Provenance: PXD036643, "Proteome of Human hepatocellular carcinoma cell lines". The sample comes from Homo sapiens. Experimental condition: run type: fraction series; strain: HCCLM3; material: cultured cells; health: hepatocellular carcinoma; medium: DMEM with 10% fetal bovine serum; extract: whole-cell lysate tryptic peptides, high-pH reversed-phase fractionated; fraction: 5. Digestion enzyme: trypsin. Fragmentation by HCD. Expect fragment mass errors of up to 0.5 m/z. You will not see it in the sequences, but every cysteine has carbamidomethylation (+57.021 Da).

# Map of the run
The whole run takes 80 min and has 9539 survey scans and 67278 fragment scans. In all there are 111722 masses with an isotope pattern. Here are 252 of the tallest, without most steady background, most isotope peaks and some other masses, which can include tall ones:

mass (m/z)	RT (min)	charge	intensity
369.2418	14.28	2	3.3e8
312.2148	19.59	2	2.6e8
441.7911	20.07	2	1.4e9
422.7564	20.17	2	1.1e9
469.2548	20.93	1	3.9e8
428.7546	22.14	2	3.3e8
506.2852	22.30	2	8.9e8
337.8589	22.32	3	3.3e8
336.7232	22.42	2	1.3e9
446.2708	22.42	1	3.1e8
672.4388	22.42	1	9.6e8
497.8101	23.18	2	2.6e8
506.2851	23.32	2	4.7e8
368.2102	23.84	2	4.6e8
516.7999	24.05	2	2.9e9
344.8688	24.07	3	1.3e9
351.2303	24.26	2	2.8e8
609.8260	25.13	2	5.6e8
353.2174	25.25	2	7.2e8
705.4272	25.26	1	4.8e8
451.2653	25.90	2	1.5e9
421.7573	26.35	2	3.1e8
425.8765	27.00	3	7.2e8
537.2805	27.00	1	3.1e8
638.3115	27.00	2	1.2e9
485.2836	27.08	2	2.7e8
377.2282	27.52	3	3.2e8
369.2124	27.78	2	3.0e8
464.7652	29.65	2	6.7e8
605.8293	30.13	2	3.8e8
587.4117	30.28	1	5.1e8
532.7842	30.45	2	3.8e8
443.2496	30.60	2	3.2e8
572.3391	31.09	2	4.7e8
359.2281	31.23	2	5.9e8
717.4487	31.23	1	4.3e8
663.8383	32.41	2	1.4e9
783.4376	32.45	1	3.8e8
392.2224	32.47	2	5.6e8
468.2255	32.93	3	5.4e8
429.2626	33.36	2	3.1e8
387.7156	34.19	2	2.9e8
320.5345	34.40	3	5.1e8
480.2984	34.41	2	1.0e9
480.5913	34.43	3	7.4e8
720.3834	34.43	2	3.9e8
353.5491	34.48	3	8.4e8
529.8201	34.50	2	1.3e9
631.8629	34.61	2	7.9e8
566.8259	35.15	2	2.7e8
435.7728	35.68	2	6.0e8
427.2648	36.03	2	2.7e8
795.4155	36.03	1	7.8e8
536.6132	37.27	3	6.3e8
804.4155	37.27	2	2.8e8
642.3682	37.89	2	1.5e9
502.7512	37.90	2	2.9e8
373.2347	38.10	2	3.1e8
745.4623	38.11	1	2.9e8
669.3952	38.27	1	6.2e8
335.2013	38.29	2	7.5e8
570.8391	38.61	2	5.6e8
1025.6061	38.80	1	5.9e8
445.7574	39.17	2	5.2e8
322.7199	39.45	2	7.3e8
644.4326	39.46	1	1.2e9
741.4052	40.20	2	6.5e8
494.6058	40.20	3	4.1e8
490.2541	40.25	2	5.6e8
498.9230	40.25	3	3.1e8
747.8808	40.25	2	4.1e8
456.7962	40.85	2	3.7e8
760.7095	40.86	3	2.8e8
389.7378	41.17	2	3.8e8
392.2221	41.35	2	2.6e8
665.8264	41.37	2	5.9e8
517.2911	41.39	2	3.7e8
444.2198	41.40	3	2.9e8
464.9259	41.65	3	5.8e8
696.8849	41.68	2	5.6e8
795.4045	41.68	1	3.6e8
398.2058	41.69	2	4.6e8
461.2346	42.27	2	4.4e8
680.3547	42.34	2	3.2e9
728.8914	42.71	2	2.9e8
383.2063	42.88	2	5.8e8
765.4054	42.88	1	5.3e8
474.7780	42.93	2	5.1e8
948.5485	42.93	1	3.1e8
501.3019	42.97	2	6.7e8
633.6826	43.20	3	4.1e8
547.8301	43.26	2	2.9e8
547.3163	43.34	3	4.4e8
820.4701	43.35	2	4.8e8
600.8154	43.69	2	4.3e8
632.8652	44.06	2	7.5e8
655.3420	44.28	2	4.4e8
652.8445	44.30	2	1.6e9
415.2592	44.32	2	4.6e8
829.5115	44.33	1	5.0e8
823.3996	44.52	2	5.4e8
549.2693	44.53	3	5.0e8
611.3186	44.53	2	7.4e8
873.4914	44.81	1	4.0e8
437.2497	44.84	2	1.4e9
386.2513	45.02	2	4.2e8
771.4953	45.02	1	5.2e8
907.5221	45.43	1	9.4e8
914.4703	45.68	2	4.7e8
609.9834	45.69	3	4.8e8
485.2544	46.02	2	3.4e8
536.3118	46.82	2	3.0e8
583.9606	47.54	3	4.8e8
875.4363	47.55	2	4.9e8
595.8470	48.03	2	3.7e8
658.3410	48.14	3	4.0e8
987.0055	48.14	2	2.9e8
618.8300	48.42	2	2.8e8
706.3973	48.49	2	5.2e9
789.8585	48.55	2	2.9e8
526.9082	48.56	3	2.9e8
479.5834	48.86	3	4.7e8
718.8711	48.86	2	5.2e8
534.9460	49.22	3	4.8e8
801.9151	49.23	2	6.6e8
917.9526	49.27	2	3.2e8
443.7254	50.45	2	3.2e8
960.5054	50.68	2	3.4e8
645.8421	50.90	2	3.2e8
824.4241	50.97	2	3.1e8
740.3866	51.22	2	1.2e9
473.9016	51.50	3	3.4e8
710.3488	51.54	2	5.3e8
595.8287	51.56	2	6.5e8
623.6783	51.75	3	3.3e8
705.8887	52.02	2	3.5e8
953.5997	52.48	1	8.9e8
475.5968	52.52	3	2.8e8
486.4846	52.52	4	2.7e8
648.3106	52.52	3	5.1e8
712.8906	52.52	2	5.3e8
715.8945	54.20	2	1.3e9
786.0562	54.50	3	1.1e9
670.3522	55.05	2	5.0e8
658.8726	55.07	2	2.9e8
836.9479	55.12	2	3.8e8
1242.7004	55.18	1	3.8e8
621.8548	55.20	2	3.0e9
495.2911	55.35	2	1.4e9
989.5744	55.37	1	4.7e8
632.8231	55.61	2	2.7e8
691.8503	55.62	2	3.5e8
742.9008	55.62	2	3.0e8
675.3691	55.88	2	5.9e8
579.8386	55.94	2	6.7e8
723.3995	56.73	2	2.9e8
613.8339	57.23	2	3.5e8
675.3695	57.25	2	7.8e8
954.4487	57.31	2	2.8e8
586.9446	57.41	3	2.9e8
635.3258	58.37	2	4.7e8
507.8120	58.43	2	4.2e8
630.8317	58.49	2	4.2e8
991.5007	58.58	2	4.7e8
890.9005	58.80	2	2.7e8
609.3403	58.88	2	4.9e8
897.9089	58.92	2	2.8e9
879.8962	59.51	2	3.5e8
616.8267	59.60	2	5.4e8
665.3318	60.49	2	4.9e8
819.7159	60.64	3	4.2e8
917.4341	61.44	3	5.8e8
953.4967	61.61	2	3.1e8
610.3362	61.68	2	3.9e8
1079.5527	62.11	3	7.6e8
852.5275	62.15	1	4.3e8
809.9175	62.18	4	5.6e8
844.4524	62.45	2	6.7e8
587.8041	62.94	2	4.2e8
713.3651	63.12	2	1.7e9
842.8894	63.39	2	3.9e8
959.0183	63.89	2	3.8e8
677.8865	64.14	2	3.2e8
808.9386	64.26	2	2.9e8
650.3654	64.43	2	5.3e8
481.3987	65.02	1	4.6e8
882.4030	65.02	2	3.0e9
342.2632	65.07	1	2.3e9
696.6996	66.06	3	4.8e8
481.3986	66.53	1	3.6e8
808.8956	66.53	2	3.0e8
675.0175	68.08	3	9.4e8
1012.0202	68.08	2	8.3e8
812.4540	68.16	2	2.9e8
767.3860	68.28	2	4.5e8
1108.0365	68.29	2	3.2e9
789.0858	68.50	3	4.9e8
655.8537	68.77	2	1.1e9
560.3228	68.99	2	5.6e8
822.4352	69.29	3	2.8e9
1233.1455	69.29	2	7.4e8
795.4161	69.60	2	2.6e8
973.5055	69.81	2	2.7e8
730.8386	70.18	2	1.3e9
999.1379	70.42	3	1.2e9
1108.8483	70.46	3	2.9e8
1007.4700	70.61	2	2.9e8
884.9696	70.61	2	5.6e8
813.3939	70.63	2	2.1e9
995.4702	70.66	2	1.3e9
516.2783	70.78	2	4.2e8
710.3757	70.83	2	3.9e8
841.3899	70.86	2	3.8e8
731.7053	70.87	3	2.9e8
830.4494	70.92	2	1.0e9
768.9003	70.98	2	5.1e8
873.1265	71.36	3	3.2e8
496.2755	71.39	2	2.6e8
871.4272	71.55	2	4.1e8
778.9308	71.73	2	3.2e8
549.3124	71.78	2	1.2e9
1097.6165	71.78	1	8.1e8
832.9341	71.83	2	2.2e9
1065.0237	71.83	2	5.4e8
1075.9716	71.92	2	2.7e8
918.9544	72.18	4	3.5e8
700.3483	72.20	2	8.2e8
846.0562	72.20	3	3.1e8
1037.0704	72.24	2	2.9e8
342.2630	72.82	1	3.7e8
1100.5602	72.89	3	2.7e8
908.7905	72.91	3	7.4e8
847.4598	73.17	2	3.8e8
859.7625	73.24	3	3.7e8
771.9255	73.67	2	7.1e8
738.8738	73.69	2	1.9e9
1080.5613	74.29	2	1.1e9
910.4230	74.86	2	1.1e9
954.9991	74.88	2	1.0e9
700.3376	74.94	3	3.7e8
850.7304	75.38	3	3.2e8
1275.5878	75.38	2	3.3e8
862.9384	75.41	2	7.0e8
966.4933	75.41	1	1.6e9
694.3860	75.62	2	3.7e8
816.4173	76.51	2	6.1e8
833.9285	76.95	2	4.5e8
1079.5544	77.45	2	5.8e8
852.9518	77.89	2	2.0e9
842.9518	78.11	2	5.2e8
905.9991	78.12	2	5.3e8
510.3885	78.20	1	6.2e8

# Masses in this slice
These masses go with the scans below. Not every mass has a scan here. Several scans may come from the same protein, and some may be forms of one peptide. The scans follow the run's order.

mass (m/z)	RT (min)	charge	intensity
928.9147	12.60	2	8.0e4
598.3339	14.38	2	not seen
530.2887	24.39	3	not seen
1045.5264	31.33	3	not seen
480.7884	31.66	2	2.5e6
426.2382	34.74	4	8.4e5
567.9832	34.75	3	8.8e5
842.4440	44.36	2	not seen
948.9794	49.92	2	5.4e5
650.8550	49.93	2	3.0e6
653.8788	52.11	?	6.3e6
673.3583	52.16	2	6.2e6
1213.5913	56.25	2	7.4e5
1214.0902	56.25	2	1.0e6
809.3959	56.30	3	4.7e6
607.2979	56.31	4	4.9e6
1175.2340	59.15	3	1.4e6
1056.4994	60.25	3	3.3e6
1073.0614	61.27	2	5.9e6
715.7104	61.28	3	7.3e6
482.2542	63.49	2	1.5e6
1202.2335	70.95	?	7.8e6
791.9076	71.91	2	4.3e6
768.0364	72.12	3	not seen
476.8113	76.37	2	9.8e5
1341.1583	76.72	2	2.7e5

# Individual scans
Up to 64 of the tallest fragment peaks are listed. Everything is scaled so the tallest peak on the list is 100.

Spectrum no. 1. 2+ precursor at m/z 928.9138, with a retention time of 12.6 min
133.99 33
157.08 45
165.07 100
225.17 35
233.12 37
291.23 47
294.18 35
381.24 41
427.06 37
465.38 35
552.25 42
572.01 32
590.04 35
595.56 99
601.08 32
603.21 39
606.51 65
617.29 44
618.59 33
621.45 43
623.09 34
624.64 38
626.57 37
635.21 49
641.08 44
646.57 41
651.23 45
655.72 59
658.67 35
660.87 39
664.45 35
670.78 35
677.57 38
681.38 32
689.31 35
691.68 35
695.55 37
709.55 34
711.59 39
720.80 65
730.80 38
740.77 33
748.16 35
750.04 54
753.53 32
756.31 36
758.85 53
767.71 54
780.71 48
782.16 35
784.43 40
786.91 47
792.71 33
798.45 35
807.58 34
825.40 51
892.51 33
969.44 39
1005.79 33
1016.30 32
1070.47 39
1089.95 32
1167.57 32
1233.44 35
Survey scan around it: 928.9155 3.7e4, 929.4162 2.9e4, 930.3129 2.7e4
Assigned peaks: 291.23 (y3 +GSK) | 465.38 (y5 +SS) | 552.25 (y6 +S) | 651.23 (y7 +V) | 969.44 (y11) | 1070.47 (y12 +T) | 1233.44 (y13 +Y) | 617.29 (y13^2+) | 681.38 (y14^2+ +Q) | 157.08 (a2)
Top candidate: PSSHSQYTSSGSVSSSGSK [very strong, 99%]

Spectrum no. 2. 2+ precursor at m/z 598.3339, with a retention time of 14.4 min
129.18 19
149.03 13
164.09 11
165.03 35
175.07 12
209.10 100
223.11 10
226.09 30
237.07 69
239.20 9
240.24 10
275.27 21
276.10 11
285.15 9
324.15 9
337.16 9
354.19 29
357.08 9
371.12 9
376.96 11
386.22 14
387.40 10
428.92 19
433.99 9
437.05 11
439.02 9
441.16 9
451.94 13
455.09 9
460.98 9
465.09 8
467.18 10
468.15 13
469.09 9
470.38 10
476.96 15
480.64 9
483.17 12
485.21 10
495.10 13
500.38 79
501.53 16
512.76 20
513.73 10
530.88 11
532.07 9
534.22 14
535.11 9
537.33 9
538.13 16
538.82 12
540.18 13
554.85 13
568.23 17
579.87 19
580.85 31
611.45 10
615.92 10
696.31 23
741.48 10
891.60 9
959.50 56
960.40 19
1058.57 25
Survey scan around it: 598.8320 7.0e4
Assigned peaks: 275.27 (y2 +KK) | 500.38 (y4 +PQ) | 741.48 (y6 +LQ) | 959.50 (y8 +SM) | 1058.57 (y9 +V) | 237.07 (b2 +HV) | 324.15 (b3 +S) | 455.09 (b4 +M) | 568.23 (b5 +L) | 696.31 (b6 +Q) | 386.22 (y3-NH3) | 209.10 (a2) | 501.53 (y4 M+1) | 960.40 (y8 M+1)
Top candidate: HVSMLQPQKK [very strong, 99%]

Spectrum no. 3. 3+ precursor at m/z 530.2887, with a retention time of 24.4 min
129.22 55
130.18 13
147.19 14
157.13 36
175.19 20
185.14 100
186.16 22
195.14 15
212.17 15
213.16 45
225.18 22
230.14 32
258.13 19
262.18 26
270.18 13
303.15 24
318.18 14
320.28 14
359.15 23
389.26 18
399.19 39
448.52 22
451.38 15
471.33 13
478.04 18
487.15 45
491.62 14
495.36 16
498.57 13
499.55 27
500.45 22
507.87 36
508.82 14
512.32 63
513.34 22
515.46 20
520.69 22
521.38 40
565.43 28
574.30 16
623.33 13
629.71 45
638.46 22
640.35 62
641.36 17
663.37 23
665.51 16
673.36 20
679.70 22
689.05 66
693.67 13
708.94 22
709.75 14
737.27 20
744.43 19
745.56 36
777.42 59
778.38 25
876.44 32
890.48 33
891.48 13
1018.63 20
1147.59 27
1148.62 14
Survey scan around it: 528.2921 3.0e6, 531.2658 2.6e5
Assigned peaks: 175.19 (y1 +R) | 262.18 (y2 +S) | 399.19 (y3 +H) | 512.32 (y4 +L) | 640.35 (y5 +Q) | 777.42 (y6 +H) | 389.26 (y6^2+) | 890.48 (y7 +L) | 1018.63 (y8 +Q) | 1147.59 (y9 +E) | 574.30 (y9^2+) | 638.46 (y10^2+ +Q) | 689.05 (y11^2+ +T) | 745.56 (y12^2+ +L) | 213.16 (b2 +VL) | 157.13 (y1-H2O) | 623.33 (y5-NH3) | 565.43 (y9-H2O^2+) | 195.14 (b2-H2O) | 185.14 (a2) | 513.34 (y4 M+1) | 641.36 (y5 M+1) | 778.38 (y6 M+1) | 891.48 (y7 M+1) | 1148.62 (y9 M+1)
Top candidate: VLTQEQLHQLHSR [very strong, 99%]

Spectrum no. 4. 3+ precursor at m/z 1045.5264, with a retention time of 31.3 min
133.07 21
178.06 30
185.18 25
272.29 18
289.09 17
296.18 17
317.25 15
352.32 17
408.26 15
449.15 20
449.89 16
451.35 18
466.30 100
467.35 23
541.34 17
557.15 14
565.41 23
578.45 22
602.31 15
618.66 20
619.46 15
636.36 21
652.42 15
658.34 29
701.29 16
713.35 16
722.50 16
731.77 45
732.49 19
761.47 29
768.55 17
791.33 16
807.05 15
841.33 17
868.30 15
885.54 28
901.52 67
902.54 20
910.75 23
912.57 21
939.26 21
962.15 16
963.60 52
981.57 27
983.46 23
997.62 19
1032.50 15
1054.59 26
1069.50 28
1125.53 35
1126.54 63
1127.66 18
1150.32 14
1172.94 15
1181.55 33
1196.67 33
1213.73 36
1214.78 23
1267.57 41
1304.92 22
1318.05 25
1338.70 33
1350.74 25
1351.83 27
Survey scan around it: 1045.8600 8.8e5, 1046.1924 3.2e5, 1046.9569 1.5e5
Assigned peaks: 272.29 (y2 +PR) | 466.30 (y4 +PP) | 565.41 (y5 +V) | 636.36 (y6 +A) | 901.52 (y9 +PPA) | 451.35 (y9^2+) | 1069.50 (y11 +PA) | 1126.54 (y12 +G) | 1213.73 (y13 +S) | 1350.74 (y14 +H) | 885.54 (y18^2+) | 963.60 (y20^2+ +GV) | 1032.50 (y21^2+ +H) | 1318.05 (y28^2+) | 1196.67 (y13-NH3) | 541.34 (b5-NH3) | 1054.59 (b11-H2O) | 185.18 (a2 or y3^2+) | 1181.55 (y25^2+ or a12) | 467.35 (y4 M+1) | 902.54 (y9 M+1) | 1127.66 (y12 M+1)
Top candidate: LVCQGSEGALGHGVGPHQHSGPAPPAAVPPPR [very strong, 99%]

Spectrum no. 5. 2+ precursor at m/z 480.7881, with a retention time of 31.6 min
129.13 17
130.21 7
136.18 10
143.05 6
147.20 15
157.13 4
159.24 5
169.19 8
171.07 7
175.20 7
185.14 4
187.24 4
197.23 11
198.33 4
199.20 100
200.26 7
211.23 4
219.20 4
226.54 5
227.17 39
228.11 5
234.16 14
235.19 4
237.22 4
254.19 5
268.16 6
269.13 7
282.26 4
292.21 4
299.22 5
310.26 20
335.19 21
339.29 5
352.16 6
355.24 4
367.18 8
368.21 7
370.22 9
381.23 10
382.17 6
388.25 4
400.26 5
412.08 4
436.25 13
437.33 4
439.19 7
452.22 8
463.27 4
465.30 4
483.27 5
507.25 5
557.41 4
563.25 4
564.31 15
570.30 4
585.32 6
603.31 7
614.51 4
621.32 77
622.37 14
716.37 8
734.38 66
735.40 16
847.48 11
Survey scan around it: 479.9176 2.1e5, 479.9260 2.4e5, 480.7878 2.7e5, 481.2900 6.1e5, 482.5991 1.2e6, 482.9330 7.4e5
Assigned peaks: 147.20 (y1 +K) | 234.16 (y2 +S) | 335.19 (y3 +T) | 436.25 (y4 +T) | 564.31 (y6 +GA) | 621.32 (y7 +G) | 734.38 (y8 +I) | 847.48 (y9 +L) | 227.17 (b2 +LL) | 129.13 (y1-H2O) | 603.31 (y7-H2O) | 716.37 (y8-H2O) | 199.20 (a2) | 437.33 (y4 M+1) | 622.37 (y7 M+1) | 735.40 (y8 M+1)
Top candidate: LLIGGATTSK [very strong, 99%]

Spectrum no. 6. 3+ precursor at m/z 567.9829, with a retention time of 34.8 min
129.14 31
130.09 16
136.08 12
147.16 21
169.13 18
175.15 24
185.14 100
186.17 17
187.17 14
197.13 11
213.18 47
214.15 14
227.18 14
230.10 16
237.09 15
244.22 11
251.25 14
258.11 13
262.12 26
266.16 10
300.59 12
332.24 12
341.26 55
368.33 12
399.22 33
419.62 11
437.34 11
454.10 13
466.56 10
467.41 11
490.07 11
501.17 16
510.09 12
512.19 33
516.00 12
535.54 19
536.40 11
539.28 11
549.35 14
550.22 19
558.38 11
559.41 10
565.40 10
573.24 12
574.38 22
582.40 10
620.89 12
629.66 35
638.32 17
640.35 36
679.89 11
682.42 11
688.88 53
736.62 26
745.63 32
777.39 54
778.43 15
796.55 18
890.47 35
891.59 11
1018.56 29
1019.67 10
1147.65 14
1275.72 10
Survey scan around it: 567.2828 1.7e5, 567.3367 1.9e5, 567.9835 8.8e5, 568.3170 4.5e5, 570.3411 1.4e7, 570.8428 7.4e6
Compared with scan 3, the neutral mass is about 113.08 Da heavier. The peaks in common include scan 3's y6, y7, y8, y9, y9^2+, y10^2+, y11^2+ and y12^2+.
Assigned peaks: 175.15 (y1 +R) | 262.12 (y2 +S) | 399.22 (y3 +H) | 512.19 (y4 +L) | 640.35 (y5 +Q) | 777.39 (y6 +H) | 890.47 (y7 +L) | 1018.56 (y8 +Q) | 1147.65 (y9 +E) | 574.38 (y9^2+) | 1275.72 (y10 +Q) | 638.32 (y10^2+) | 688.88 (y11^2+ +T) | 745.63 (y12^2+ +L) | 213.18 (b2 +LV) | 565.40 (y9-H2O^2+) | 679.89 (y11-H2O^2+) | 185.14 (a2) | 510.09 (y8^2+ or b13^3+) | 778.43 (y6 M+1) | 891.59 (y7 M+1) | 1019.67 (y8 M+1)
Top candidate: LVLTQEQLHQLHSR [very strong, 99%]

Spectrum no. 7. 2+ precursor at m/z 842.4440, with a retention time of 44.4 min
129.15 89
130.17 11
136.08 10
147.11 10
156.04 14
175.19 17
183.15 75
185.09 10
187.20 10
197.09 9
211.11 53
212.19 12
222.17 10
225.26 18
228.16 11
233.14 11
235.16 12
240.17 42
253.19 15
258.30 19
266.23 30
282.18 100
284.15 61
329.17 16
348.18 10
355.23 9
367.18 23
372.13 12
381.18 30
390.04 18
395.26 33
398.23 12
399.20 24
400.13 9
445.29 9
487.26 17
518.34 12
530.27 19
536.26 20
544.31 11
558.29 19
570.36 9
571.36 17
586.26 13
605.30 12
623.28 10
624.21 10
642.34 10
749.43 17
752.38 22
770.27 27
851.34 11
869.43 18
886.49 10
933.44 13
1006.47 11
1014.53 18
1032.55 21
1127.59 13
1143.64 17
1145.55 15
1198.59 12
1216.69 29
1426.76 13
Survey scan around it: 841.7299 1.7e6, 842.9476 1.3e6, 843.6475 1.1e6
Assigned peaks: 147.11 (y1 +K) | 284.15 (y2 +H) | 399.20 (y3 +N[Deamidated]) | 536.26 (y4 +H) | 623.28 (y5 +S) | 770.27 (y6 +F) | 869.43 (y7 +V) | 1032.55 (y8 +Y) | 1145.55 (y9 +L) | 1216.69 (y10 +A) | 1426.76 (y12 +PL) | 355.23 (b3 +EKP) | 129.15 (y1-H2O) | 266.23 (y2-H2O) | 381.18 (y3-H2O) | 518.34 (y4-H2O) | 605.30 (y5-H2O) | 752.38 (y6-H2O) | 1014.53 (y8-H2O) | 1127.59 (y9-H2O) | 1198.59 (y10-H2O) | 240.17 (b2-H2O) | 136.08 (immonium Y)
Top candidate: EKPLALYVFSHN[Deamidated]HK [strong, 95%]

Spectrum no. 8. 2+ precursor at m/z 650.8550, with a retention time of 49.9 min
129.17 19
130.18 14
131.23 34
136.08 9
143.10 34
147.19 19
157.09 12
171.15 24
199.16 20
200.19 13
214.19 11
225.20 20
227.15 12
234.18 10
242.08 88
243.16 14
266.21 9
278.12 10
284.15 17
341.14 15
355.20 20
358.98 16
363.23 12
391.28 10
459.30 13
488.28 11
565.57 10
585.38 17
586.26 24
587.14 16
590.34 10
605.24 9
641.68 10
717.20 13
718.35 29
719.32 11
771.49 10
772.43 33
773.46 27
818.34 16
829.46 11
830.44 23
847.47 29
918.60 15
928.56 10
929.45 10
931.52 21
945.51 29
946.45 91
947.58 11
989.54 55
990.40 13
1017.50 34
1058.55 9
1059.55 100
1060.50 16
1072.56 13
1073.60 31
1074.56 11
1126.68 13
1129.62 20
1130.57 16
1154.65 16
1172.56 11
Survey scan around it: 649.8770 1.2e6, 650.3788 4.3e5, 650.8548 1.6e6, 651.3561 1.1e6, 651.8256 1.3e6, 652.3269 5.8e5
Assigned peaks: 147.19 (y1 +K) | 284.15 (y2 +H) | 847.47 (y7) | 946.45 (y8 +V) | 1059.55 (y9 +I) | 242.08 (b2 +LQ) | 605.24 (b5 +IVE[Cation:Na]) | 1017.50 (b9) | 1154.65 (b10 +H) | 129.17 (y1-H2O) | 266.21 (y2-H2O) | 718.35 (b6-H2O) | 214.19 (a2) | 989.54 (a9) | 355.20 (y3 or b3) | 929.45 (b8-NH3 or y8-NH3) | 947.58 (y8 M+1) | 1060.50 (y9 M+1)
Top candidate: LQIVEMPLAHK with a sodium ion in place of a proton (+21.982 Da) (unlocalised) [strong, 90%]

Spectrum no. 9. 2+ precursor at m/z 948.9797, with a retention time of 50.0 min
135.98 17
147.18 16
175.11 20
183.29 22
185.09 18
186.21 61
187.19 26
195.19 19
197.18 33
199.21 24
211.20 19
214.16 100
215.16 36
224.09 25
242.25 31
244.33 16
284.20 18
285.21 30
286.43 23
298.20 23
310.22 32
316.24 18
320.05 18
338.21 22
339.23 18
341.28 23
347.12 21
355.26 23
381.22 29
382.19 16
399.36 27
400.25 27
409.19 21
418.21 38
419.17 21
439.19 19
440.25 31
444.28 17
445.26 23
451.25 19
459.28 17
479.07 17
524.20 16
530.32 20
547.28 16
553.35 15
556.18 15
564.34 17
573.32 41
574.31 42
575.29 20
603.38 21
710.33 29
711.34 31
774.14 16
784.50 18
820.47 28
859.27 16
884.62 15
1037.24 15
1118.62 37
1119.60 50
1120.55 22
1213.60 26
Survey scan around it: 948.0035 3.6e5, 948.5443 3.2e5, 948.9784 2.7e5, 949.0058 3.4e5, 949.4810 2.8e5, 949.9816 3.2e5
Assigned peaks: 147.18 (y1 +K) | 284.20 (y2 +H) | 341.28 (y3 +G) | 440.25 (y4 +V) | 1213.60 (y12) | 242.25 (b2 +QL) | 355.26 (b3 +I) | 224.09 (b2-H2O) | 338.21 (b3-NH3) | 439.19 (b4-NH3) | 553.35 (b5-H2O) | 214.16 (a2)
Top candidate: QLITDISGSGNNWAVGHK [strong, 90%]

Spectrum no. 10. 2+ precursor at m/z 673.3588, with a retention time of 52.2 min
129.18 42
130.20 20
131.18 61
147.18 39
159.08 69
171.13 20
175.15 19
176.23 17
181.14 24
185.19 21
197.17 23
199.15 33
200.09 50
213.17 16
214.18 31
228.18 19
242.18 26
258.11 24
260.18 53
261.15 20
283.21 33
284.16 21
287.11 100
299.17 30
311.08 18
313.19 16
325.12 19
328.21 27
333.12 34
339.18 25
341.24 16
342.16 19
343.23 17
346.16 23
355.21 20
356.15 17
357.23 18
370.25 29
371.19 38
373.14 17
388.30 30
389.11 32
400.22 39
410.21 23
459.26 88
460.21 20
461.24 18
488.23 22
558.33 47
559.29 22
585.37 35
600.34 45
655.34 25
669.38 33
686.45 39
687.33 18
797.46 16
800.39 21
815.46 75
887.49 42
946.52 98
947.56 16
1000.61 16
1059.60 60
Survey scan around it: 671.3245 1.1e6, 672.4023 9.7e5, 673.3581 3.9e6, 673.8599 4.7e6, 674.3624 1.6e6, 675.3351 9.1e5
Assigned peaks: 147.18 (y1 +K) | 260.18 (y2 +L) | 388.30 (y3 +Q) | 459.26 (y4 +A) | 558.33 (y5 +V) | 686.45 (y6 +Q) | 815.46 (y7 +E) | 946.52 (y8 +M) | 1059.60 (y9 +L) | 159.08 (b2 +SA) | 287.11 (b3 +Q) | 400.22 (b4 +L) | 887.49 (b8) | 129.18 (y1-H2O) | 242.18 (y2-H2O) | 370.25 (y3-H2O) | 797.46 (y7-H2O) | 131.18 (a2) | 460.21 (y4 M+1) | 559.29 (y5 M+1) | 687.33 (y6 M+1) | 947.56 (y8 M+1)
Top candidate: SAQLMEQVAQLK [very strong, 99%]

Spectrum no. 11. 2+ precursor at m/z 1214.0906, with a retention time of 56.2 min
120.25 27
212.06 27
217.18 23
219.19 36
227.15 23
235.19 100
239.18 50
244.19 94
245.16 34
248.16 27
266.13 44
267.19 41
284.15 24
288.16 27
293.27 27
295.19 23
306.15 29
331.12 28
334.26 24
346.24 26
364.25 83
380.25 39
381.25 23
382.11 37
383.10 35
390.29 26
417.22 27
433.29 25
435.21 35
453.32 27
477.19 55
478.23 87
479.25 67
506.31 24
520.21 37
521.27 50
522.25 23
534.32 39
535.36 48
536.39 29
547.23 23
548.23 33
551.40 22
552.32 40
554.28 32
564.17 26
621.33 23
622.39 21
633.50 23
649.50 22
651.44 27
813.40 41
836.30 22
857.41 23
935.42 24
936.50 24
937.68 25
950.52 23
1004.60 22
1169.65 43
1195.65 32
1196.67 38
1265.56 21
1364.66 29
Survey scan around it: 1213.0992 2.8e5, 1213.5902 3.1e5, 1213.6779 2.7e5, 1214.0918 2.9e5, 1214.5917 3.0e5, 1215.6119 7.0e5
Assigned peaks: 248.16 (y2 +TK) | 547.23 (y5 +DAL) | 813.40 (y7 +HE) | 950.52 (y8 +H) | 1265.56 (y11 +DVT) | 633.50 (y11^2+) | 1364.66 (y12 +V) | 219.19 (b2 +FA) | 306.15 (b3 +S) | 435.21 (b4 +E) | 288.16 (b3-H2O) | 417.22 (b4-H2O) | 564.17 (b5-H2O) | 554.28 (a5) | 935.42 (a8)
Top candidate: FASEFFPHVVDVTHHEDALTK as its M+1 isotope [strong, 90%]

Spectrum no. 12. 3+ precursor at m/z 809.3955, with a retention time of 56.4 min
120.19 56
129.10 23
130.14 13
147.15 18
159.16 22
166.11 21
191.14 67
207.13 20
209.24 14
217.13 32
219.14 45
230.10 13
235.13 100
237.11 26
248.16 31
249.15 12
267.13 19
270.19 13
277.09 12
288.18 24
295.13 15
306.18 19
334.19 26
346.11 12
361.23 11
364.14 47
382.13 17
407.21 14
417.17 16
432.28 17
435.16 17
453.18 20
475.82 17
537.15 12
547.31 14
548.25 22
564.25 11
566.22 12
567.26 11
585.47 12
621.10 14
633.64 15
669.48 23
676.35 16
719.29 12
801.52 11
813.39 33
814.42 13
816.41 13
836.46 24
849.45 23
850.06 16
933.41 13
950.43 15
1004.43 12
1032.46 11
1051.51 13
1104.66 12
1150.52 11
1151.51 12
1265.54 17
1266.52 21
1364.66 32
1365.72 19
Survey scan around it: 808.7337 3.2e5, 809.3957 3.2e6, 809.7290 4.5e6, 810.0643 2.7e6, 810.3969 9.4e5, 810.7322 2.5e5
Assigned peaks: 147.15 (y1 +K) | 248.16 (y2 +T) | 361.23 (y3 +L) | 432.28 (y4 +A) | 217.13 (y4^2+) | 547.31 (y5 +D) | 676.35 (y6 +E) | 813.39 (y7 +H) | 950.43 (y8 +H) | 475.82 (y8^2+) | 1051.51 (y9 +T) | 1150.52 (y10 +V) | 1265.54 (y11 +D) | 633.64 (y11^2+) | 1364.66 (y12 +V) | 849.45 (y15^2+ +PHV) | 1104.66 (y19^2+) | 219.14 (b2 +FA) | 306.18 (b3 +S) | 435.16 (b4 +E) | 129.10 (y1-H2O) | 230.10 (y2-H2O) | 933.41 (y8-NH3) | 288.18 (b3-H2O) | 417.17 (b4-H2O) | 564.25 (b5-H2O) | 191.14 (a2) | 407.21 (a4 or y7^2+) | 120.19 (immonium F) | 814.42 (y7 M+1) | 1365.72 (y12 M+1)
Top candidate: FASEFFPHVVDVTHHEDALTK [very strong, 99%]

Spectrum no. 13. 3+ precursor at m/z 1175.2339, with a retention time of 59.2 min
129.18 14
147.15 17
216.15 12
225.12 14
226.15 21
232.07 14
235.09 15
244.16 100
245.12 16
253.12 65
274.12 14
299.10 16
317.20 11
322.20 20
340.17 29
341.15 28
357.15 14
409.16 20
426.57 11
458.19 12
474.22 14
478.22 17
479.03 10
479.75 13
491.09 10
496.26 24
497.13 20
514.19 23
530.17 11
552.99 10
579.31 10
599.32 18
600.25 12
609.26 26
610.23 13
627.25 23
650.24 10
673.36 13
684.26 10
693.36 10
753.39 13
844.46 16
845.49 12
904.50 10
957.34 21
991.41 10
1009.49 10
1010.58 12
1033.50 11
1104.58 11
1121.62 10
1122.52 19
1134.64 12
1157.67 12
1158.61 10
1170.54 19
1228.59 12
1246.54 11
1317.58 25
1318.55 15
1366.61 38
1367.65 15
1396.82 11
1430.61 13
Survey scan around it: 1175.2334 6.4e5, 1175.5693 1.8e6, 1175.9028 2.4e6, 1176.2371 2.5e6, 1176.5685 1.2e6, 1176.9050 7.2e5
Assigned peaks: 147.15 (y1 +K) | 244.16 (y2 +P) | 357.15 (y3 +I) | 458.19 (y4 +T) | 673.36 (y6 +SQ) | 1157.67 (y11) | 579.31 (y11^2+) | 1104.58 (y21^2+) | 1033.50 (y30^3+) | 253.12 (b2 +DH) | 340.17 (b3 +S) | 514.19 (b5 +SS) | 627.25 (b6 +I) | 684.26 (b7 +G) | 844.46 (b8 +C) | 957.34 (b9 +L) | 1246.54 (b12 +SSD) | 1317.58 (b13 +A) | 1430.61 (b14 +I) | 226.15 (y2-H2O) | 235.09 (b2-H2O) | 322.20 (b3-H2O) | 409.16 (b4-H2O) | 496.26 (b5-H2O) | 609.26 (b6-H2O) | 225.12 (a2) | 599.32 (a6) | 1228.59 (y12 or b12-H2O) | 610.23 (b6-H2O M+1) | 1158.61 (y11 M+1) | 1318.55 (b13 M+1)
Top candidate: DHSSSIGCLSSDAIISSPENTHAANSIVSQTIPK [very strong, 99%]

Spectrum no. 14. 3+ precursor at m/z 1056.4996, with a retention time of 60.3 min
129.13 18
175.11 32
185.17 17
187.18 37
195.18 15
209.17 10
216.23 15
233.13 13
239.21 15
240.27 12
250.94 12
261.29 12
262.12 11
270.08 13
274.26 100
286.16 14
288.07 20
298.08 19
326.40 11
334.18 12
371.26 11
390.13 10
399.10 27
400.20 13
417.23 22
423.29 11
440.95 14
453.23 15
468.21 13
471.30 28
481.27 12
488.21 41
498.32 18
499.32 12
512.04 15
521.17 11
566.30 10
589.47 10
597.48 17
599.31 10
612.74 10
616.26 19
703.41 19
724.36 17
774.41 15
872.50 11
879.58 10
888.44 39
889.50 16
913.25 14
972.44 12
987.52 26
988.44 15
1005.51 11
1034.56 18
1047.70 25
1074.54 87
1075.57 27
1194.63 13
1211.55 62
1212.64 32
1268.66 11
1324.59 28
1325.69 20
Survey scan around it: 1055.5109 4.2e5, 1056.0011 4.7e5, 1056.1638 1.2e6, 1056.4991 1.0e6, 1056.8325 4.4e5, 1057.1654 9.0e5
Assigned peaks: 175.11 (y1 +R) | 488.21 (y4 +PSE) | 616.26 (y5 +K) | 703.41 (y6 +S) | 774.41 (y7 +A) | 888.44 (y8 +N) | 987.52 (y9 +V) | 1074.54 (y10 +S) | 1211.55 (y11 +H) | 1324.59 (y12 +L) | 288.07 (b3 +ETG) | 417.23 (b4 +E) | 286.16 (y2-H2O) | 599.31 (y5-NH3) | 270.08 (b3-H2O) | 399.10 (b4-H2O) | 889.50 (y8 M+1) | 988.44 (y9 M+1) | 1075.57 (y10 M+1) | 1212.64 (y11 M+1) | 1325.69 (y12 M+1)
Top candidate: ETGEVVDCHLSDMLQQLHSVNASKPSER as its M+1 isotope [very strong, 98%]

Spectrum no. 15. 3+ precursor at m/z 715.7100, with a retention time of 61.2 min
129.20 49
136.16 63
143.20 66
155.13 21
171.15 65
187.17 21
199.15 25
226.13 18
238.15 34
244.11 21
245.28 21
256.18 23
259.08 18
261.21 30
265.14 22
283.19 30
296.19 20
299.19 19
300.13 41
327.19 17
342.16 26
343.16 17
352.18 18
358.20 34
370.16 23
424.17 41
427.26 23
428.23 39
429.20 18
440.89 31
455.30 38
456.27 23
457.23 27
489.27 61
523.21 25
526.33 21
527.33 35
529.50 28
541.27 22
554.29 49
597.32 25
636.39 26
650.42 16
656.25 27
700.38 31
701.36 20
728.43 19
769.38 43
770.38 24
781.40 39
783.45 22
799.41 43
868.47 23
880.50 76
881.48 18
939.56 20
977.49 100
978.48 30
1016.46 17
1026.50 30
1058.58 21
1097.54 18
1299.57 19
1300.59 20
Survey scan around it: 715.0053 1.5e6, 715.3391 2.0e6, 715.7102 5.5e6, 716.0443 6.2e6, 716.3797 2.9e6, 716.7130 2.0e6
Assigned peaks: 261.21 (y2 +NK) | 424.17 (y3 +Y) | 523.21 (y4 +V) | 636.39 (y5 +L) | 783.45 (y6 +F) | 880.50 (y7 +P) | 440.89 (y7^2+) | 977.49 (y8 +P) | 489.27 (y8^2+) | 259.08 (b2 +EE) | 728.43 (b6) | 799.41 (b7 +A) | 244.11 (y2-NH3) | 781.40 (b7-H2O) | 868.47 (a8) | 597.32 (b5-H2O or y10^2+) | 700.38 (a6 or y13-H2O^2+) | 136.16 (immonium Y) | 881.48 (y7 M+1) | 978.48 (y8 M+1)
Top candidate: EELKDLAPGTNPPFLVYNK [very strong, 99%]

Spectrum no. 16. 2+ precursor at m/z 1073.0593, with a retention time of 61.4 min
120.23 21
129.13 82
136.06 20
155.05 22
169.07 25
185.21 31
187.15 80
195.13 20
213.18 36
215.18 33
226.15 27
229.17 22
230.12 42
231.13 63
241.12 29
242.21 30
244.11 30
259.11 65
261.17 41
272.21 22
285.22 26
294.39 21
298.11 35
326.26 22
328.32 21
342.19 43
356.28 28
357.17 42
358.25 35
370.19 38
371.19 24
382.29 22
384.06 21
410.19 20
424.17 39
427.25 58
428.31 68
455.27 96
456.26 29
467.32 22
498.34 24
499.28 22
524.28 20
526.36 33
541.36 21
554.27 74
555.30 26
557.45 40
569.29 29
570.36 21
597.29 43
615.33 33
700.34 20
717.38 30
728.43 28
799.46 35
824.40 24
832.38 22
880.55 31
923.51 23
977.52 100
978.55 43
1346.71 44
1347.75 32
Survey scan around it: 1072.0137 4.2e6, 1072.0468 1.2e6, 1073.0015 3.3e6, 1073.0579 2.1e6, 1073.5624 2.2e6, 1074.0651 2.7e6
Same neutral mass as scan 15, at another charge and at about the same time. Recurring here: scan 15's b2, b6, b7, y2, y3, y7 and y8.
Assigned peaks: 261.17 (y2 +NK) | 424.17 (y3 +Y) | 880.55 (y7) | 977.52 (y8 +P) | 1346.71 (y12) | 259.11 (b2 +EE) | 615.33 (b5 +LKD) | 728.43 (b6 +L) | 799.46 (b7 +A) | 129.13 (y1-H2O) | 244.11 (y2-NH3) | 241.12 (b2-H2O) | 231.13 (a2) | 597.29 (b5-H2O or y10^2+) | 700.34 (a6 or y13-H2O^2+) | 120.23 (immonium F) | 136.06 (immonium Y) | 978.55 (y8 M+1) | 1347.75 (y12 M+1)
Top candidate: EELKDLAPGTNPPFLVYNK [very strong, 99%]

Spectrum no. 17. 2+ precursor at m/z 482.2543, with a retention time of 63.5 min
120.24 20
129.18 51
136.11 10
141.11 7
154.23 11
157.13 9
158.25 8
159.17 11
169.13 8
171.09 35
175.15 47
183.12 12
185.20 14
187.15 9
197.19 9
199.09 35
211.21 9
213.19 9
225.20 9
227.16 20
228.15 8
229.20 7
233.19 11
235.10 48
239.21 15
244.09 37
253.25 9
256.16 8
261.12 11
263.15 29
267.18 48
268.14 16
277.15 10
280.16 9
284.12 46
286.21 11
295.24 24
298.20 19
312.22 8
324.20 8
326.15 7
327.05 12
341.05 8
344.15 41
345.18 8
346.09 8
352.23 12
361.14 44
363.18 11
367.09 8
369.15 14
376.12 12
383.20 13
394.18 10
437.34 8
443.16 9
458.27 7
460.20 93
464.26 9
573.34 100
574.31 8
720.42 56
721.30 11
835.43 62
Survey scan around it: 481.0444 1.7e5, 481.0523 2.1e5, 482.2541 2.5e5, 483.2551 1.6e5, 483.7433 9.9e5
Assigned peaks: 175.15 (y1 +R) | 460.20 (y3 +ER) | 573.34 (y4 +L) | 720.42 (y5 +M[Oxidation]) | 361.14 (y5^2+) | 835.43 (y6 +D) | 244.09 (b2 +KD) | 157.13 (y1-H2O) | 227.16 (b2-NH3) | 363.18 (a3) | 574.31 (y4 M+1) | 721.30 (y5 M+1)
Top candidate: KDM[Oxidation]LERR [very strong, 99%]

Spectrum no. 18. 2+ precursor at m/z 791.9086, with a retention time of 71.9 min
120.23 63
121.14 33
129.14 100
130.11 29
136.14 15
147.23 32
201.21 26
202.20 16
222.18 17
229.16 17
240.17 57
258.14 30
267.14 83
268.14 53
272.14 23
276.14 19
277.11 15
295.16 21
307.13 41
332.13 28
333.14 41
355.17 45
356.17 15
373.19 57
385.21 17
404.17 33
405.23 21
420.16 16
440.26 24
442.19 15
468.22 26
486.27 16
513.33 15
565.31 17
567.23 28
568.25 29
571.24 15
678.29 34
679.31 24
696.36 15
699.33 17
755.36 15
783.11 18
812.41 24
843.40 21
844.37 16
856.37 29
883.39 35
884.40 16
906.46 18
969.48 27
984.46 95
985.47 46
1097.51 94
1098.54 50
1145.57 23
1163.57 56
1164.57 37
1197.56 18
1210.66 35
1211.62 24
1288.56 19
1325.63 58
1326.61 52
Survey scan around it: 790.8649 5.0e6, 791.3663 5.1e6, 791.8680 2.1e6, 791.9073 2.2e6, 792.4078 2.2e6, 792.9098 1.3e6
Assigned peaks: 147.23 (y1 +K) | 307.13 (y2 +C) | 420.16 (y3 +L) | 699.33 (y6 +AAD[Cation:Na]) | 812.41 (y7 +I) | 883.39 (y8 +A) | 442.19 (y8^2+) | 984.46 (y9 +T) | 1097.51 (y10 +L) | 1210.66 (y11 +I) | 1325.63 (y12 +D) | 258.14 (b2 +EK) | 373.19 (b3 +D) | 486.27 (b4 +I) | 1163.57 (b11) | 129.14 (y1-H2O) | 240.17 (b2-H2O) | 355.17 (b3-H2O) | 468.22 (b4-H2O) | 1145.57 (b11-H2O) | 571.24 (a5) | 783.11 (prec-H2O^2+) | 985.47 (y9 M+1) | 1098.54 (y10 M+1) | 1164.57 (b11 M+1) | 1211.62 (y11 M+1) | 1326.61 (y12 M+1)
Top candidate: EKDILTAIAADLCK plus a sodium ion in place of a proton (+21.982 Da), site not determined [strong, 90%]

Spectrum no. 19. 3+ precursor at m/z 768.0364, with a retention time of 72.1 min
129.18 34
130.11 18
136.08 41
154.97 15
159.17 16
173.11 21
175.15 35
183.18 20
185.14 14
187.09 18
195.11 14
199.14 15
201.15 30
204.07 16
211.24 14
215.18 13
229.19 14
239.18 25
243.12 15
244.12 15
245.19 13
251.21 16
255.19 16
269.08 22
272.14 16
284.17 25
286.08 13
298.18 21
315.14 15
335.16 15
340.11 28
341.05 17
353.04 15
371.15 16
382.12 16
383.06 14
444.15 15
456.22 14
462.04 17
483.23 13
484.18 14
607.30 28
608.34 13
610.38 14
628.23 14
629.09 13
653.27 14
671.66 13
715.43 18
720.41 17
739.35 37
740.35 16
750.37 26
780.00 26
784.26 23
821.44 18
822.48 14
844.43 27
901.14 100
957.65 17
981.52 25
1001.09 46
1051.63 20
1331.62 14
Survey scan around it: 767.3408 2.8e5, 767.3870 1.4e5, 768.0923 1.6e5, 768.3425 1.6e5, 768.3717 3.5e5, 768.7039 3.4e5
Assigned peaks: 175.15 (y1 +R) | 272.14 (y2 +P) | 607.30 (y5 +TSF) | 720.41 (y6 +I) | 821.44 (y7 +T) | 981.52 (y8 +C) | 780.00 (y13^2+) | 844.43 (y14^2+ +E) | 901.14 (y15^2+ +L) | 957.65 (y16^2+ +I) | 1001.09 (y17^2+ +S) | 1051.63 (y18^2+ +T) | 201.15 (b2 +EA) | 255.19 (y2-NH3) | 183.18 (b2-H2O) | 284.17 (b3-H2O) | 371.15 (b4-H2O) | 484.18 (b5-H2O) | 173.11 (a2) | 608.34 (y5 M+1)
Top candidate: EATSILEENQALCTITSFPR with a sodium ion in place of a proton (+21.982 Da); the site is not settled [strong, 90%]

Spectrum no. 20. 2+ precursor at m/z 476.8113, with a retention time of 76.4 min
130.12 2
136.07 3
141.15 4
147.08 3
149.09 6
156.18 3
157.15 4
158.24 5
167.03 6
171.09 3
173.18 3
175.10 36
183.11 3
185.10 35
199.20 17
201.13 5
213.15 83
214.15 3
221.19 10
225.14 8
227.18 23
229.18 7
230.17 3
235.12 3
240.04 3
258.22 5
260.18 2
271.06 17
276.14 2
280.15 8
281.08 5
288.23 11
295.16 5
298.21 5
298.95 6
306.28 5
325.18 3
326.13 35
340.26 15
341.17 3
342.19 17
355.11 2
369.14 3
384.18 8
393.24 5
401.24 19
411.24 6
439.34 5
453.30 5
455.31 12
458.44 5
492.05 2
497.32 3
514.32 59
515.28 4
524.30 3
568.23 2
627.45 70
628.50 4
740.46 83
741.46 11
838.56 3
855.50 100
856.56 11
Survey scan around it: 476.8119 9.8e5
Assigned peaks: 175.10 (y1 +R) | 288.23 (y2 +L) | 401.24 (y3 +L) | 514.32 (y4 +L) | 627.45 (y5 +L) | 740.46 (y6 +L) | 855.50 (y7 +D) | 213.15 (b2 +PD) | 326.13 (b3 +L) | 439.34 (b4 +L) | 157.15 (y1-H2O) | 271.06 (y2-NH3) | 384.18 (y3-NH3) | 497.32 (y4-NH3) | 838.56 (y7-NH3) | 185.10 (a2) | 298.21 (a3) | 411.24 (a4) | 524.30 (a5) | 515.28 (y4 M+1) | 628.50 (y5 M+1) | 741.46 (y6 M+1) | 856.56 (y7 M+1)
Top candidate: PDLLLLLR [very strong, 99%]

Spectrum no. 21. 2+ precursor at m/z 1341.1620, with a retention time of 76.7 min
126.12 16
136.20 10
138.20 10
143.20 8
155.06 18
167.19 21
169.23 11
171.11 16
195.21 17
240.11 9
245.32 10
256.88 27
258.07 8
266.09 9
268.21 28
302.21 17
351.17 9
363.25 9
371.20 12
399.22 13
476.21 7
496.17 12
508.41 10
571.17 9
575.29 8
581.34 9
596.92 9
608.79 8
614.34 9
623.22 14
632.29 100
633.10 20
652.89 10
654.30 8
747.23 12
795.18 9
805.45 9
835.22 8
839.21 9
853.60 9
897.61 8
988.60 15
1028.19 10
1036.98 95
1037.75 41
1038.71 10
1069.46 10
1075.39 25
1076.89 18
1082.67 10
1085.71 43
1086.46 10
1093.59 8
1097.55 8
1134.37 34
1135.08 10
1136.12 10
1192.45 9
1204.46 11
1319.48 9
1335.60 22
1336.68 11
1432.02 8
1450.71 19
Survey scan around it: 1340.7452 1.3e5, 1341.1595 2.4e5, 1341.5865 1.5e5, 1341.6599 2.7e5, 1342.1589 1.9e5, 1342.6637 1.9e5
Assigned peaks: 575.29 (y5) | 632.29 (y6 +G) | 747.23 (y7 +D) | 1075.39 (y10 +SQL) | 1204.46 (y11 +E) | 1335.60 (y12 +M) | 1450.71 (y13 +D) | 1036.98 (y19^2+) | 1085.71 (y20^2+ +P) | 1134.37 (y21^2+ +P) | 171.11 (b2 +GL) | 302.21 (b3 +M) | 614.34 (y6-H2O) | 143.20 (a2) | 581.34 (a6) | 988.60 (y9 or y18^2+) | 633.10 (y6 M+1) | 1336.68 (y12 M+1)
Top candidate: GLMLPPPPALEDDMESQLDGSLISR [very strong, 99%]

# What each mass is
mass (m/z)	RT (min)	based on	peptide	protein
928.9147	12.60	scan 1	PSSHSQYTSSGSVSSSGSK	MED1
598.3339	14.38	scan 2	HVSMLQPQKK	USP4
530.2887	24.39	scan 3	VLTQEQLHQLHSR	DCTN1
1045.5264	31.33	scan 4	LVCQGSEGALGHGVGPHQHSGPAPPAAVPPPR	EGLN1
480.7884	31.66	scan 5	LLIGGATTSK	MTR
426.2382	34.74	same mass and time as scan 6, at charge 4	LVLTQEQLHQLHSR	DCTN1
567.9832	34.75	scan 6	LVLTQEQLHQLHSR	DCTN1
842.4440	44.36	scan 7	EKPLALYVFSHN[Deamidated]HK	ALDH3A2
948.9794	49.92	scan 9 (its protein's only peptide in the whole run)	QLITDISGSGNNWAVGHK	TUBE1 (rests on one peptide)
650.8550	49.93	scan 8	LQIVEMPLAHK and a sodium ion in place of a proton (+21.982 Da), position not fixed by the fragments	SERPINH1
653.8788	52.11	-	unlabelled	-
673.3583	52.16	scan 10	SAQLMEQVAQLK	DCTN1
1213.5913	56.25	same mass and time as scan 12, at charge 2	FASEFFPHVVDVTHHEDALTK	STEAP2
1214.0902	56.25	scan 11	FASEFFPHVVDVTHHEDALTK as its M+1 isotope	STEAP2
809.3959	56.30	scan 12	FASEFFPHVVDVTHHEDALTK	STEAP2
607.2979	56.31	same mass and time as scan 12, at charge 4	FASEFFPHVVDVTHHEDALTK	STEAP2
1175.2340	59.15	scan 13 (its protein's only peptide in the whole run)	DHSSSIGCLSSDAIISSPENTHAANSIVSQTIPK	CCDC91 (rests on one peptide)
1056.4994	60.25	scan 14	ETGEVVDCHLSDMLQQLHSVNASKPSER as its M+1 isotope	PLK1
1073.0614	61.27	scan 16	EELKDLAPGTNPPFLVYNK	CLIC2
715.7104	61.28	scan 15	EELKDLAPGTNPPFLVYNK	CLIC2
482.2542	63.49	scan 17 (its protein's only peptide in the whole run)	KDM[Oxidation]LERR	MRPL19 (rests on one peptide)
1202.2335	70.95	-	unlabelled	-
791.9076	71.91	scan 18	EKDILTAIAADLCK and a sodium ion in place of a proton (+21.982 Da), position not fixed by the fragments	ALDH3A2
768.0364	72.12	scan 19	EATSILEENQALCTITSFPR plus a sodium ion in place of a proton (+21.982 Da), site not determined	GCLC
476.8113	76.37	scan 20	PDLLLLLR	NELFB
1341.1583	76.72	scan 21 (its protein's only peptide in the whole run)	GLMLPPPPALEDDMESQLDGSLISR	NECTIN2 (rests on one peptide)

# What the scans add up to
- Scans 3, 6 and 10: 3 peptides of Dynactin subunit 1 (DCTN1, Q14203). These scans cover residues 1182-1193 and 1262-1275 of its 1278 residues.
- Scans 7 and 18: 2 peptides of Aldehyde dehydrogenase family 3 member A2 (ALDH3A2, P51648). These scans cover residues 38-51 and 356-369 of its 485 residues.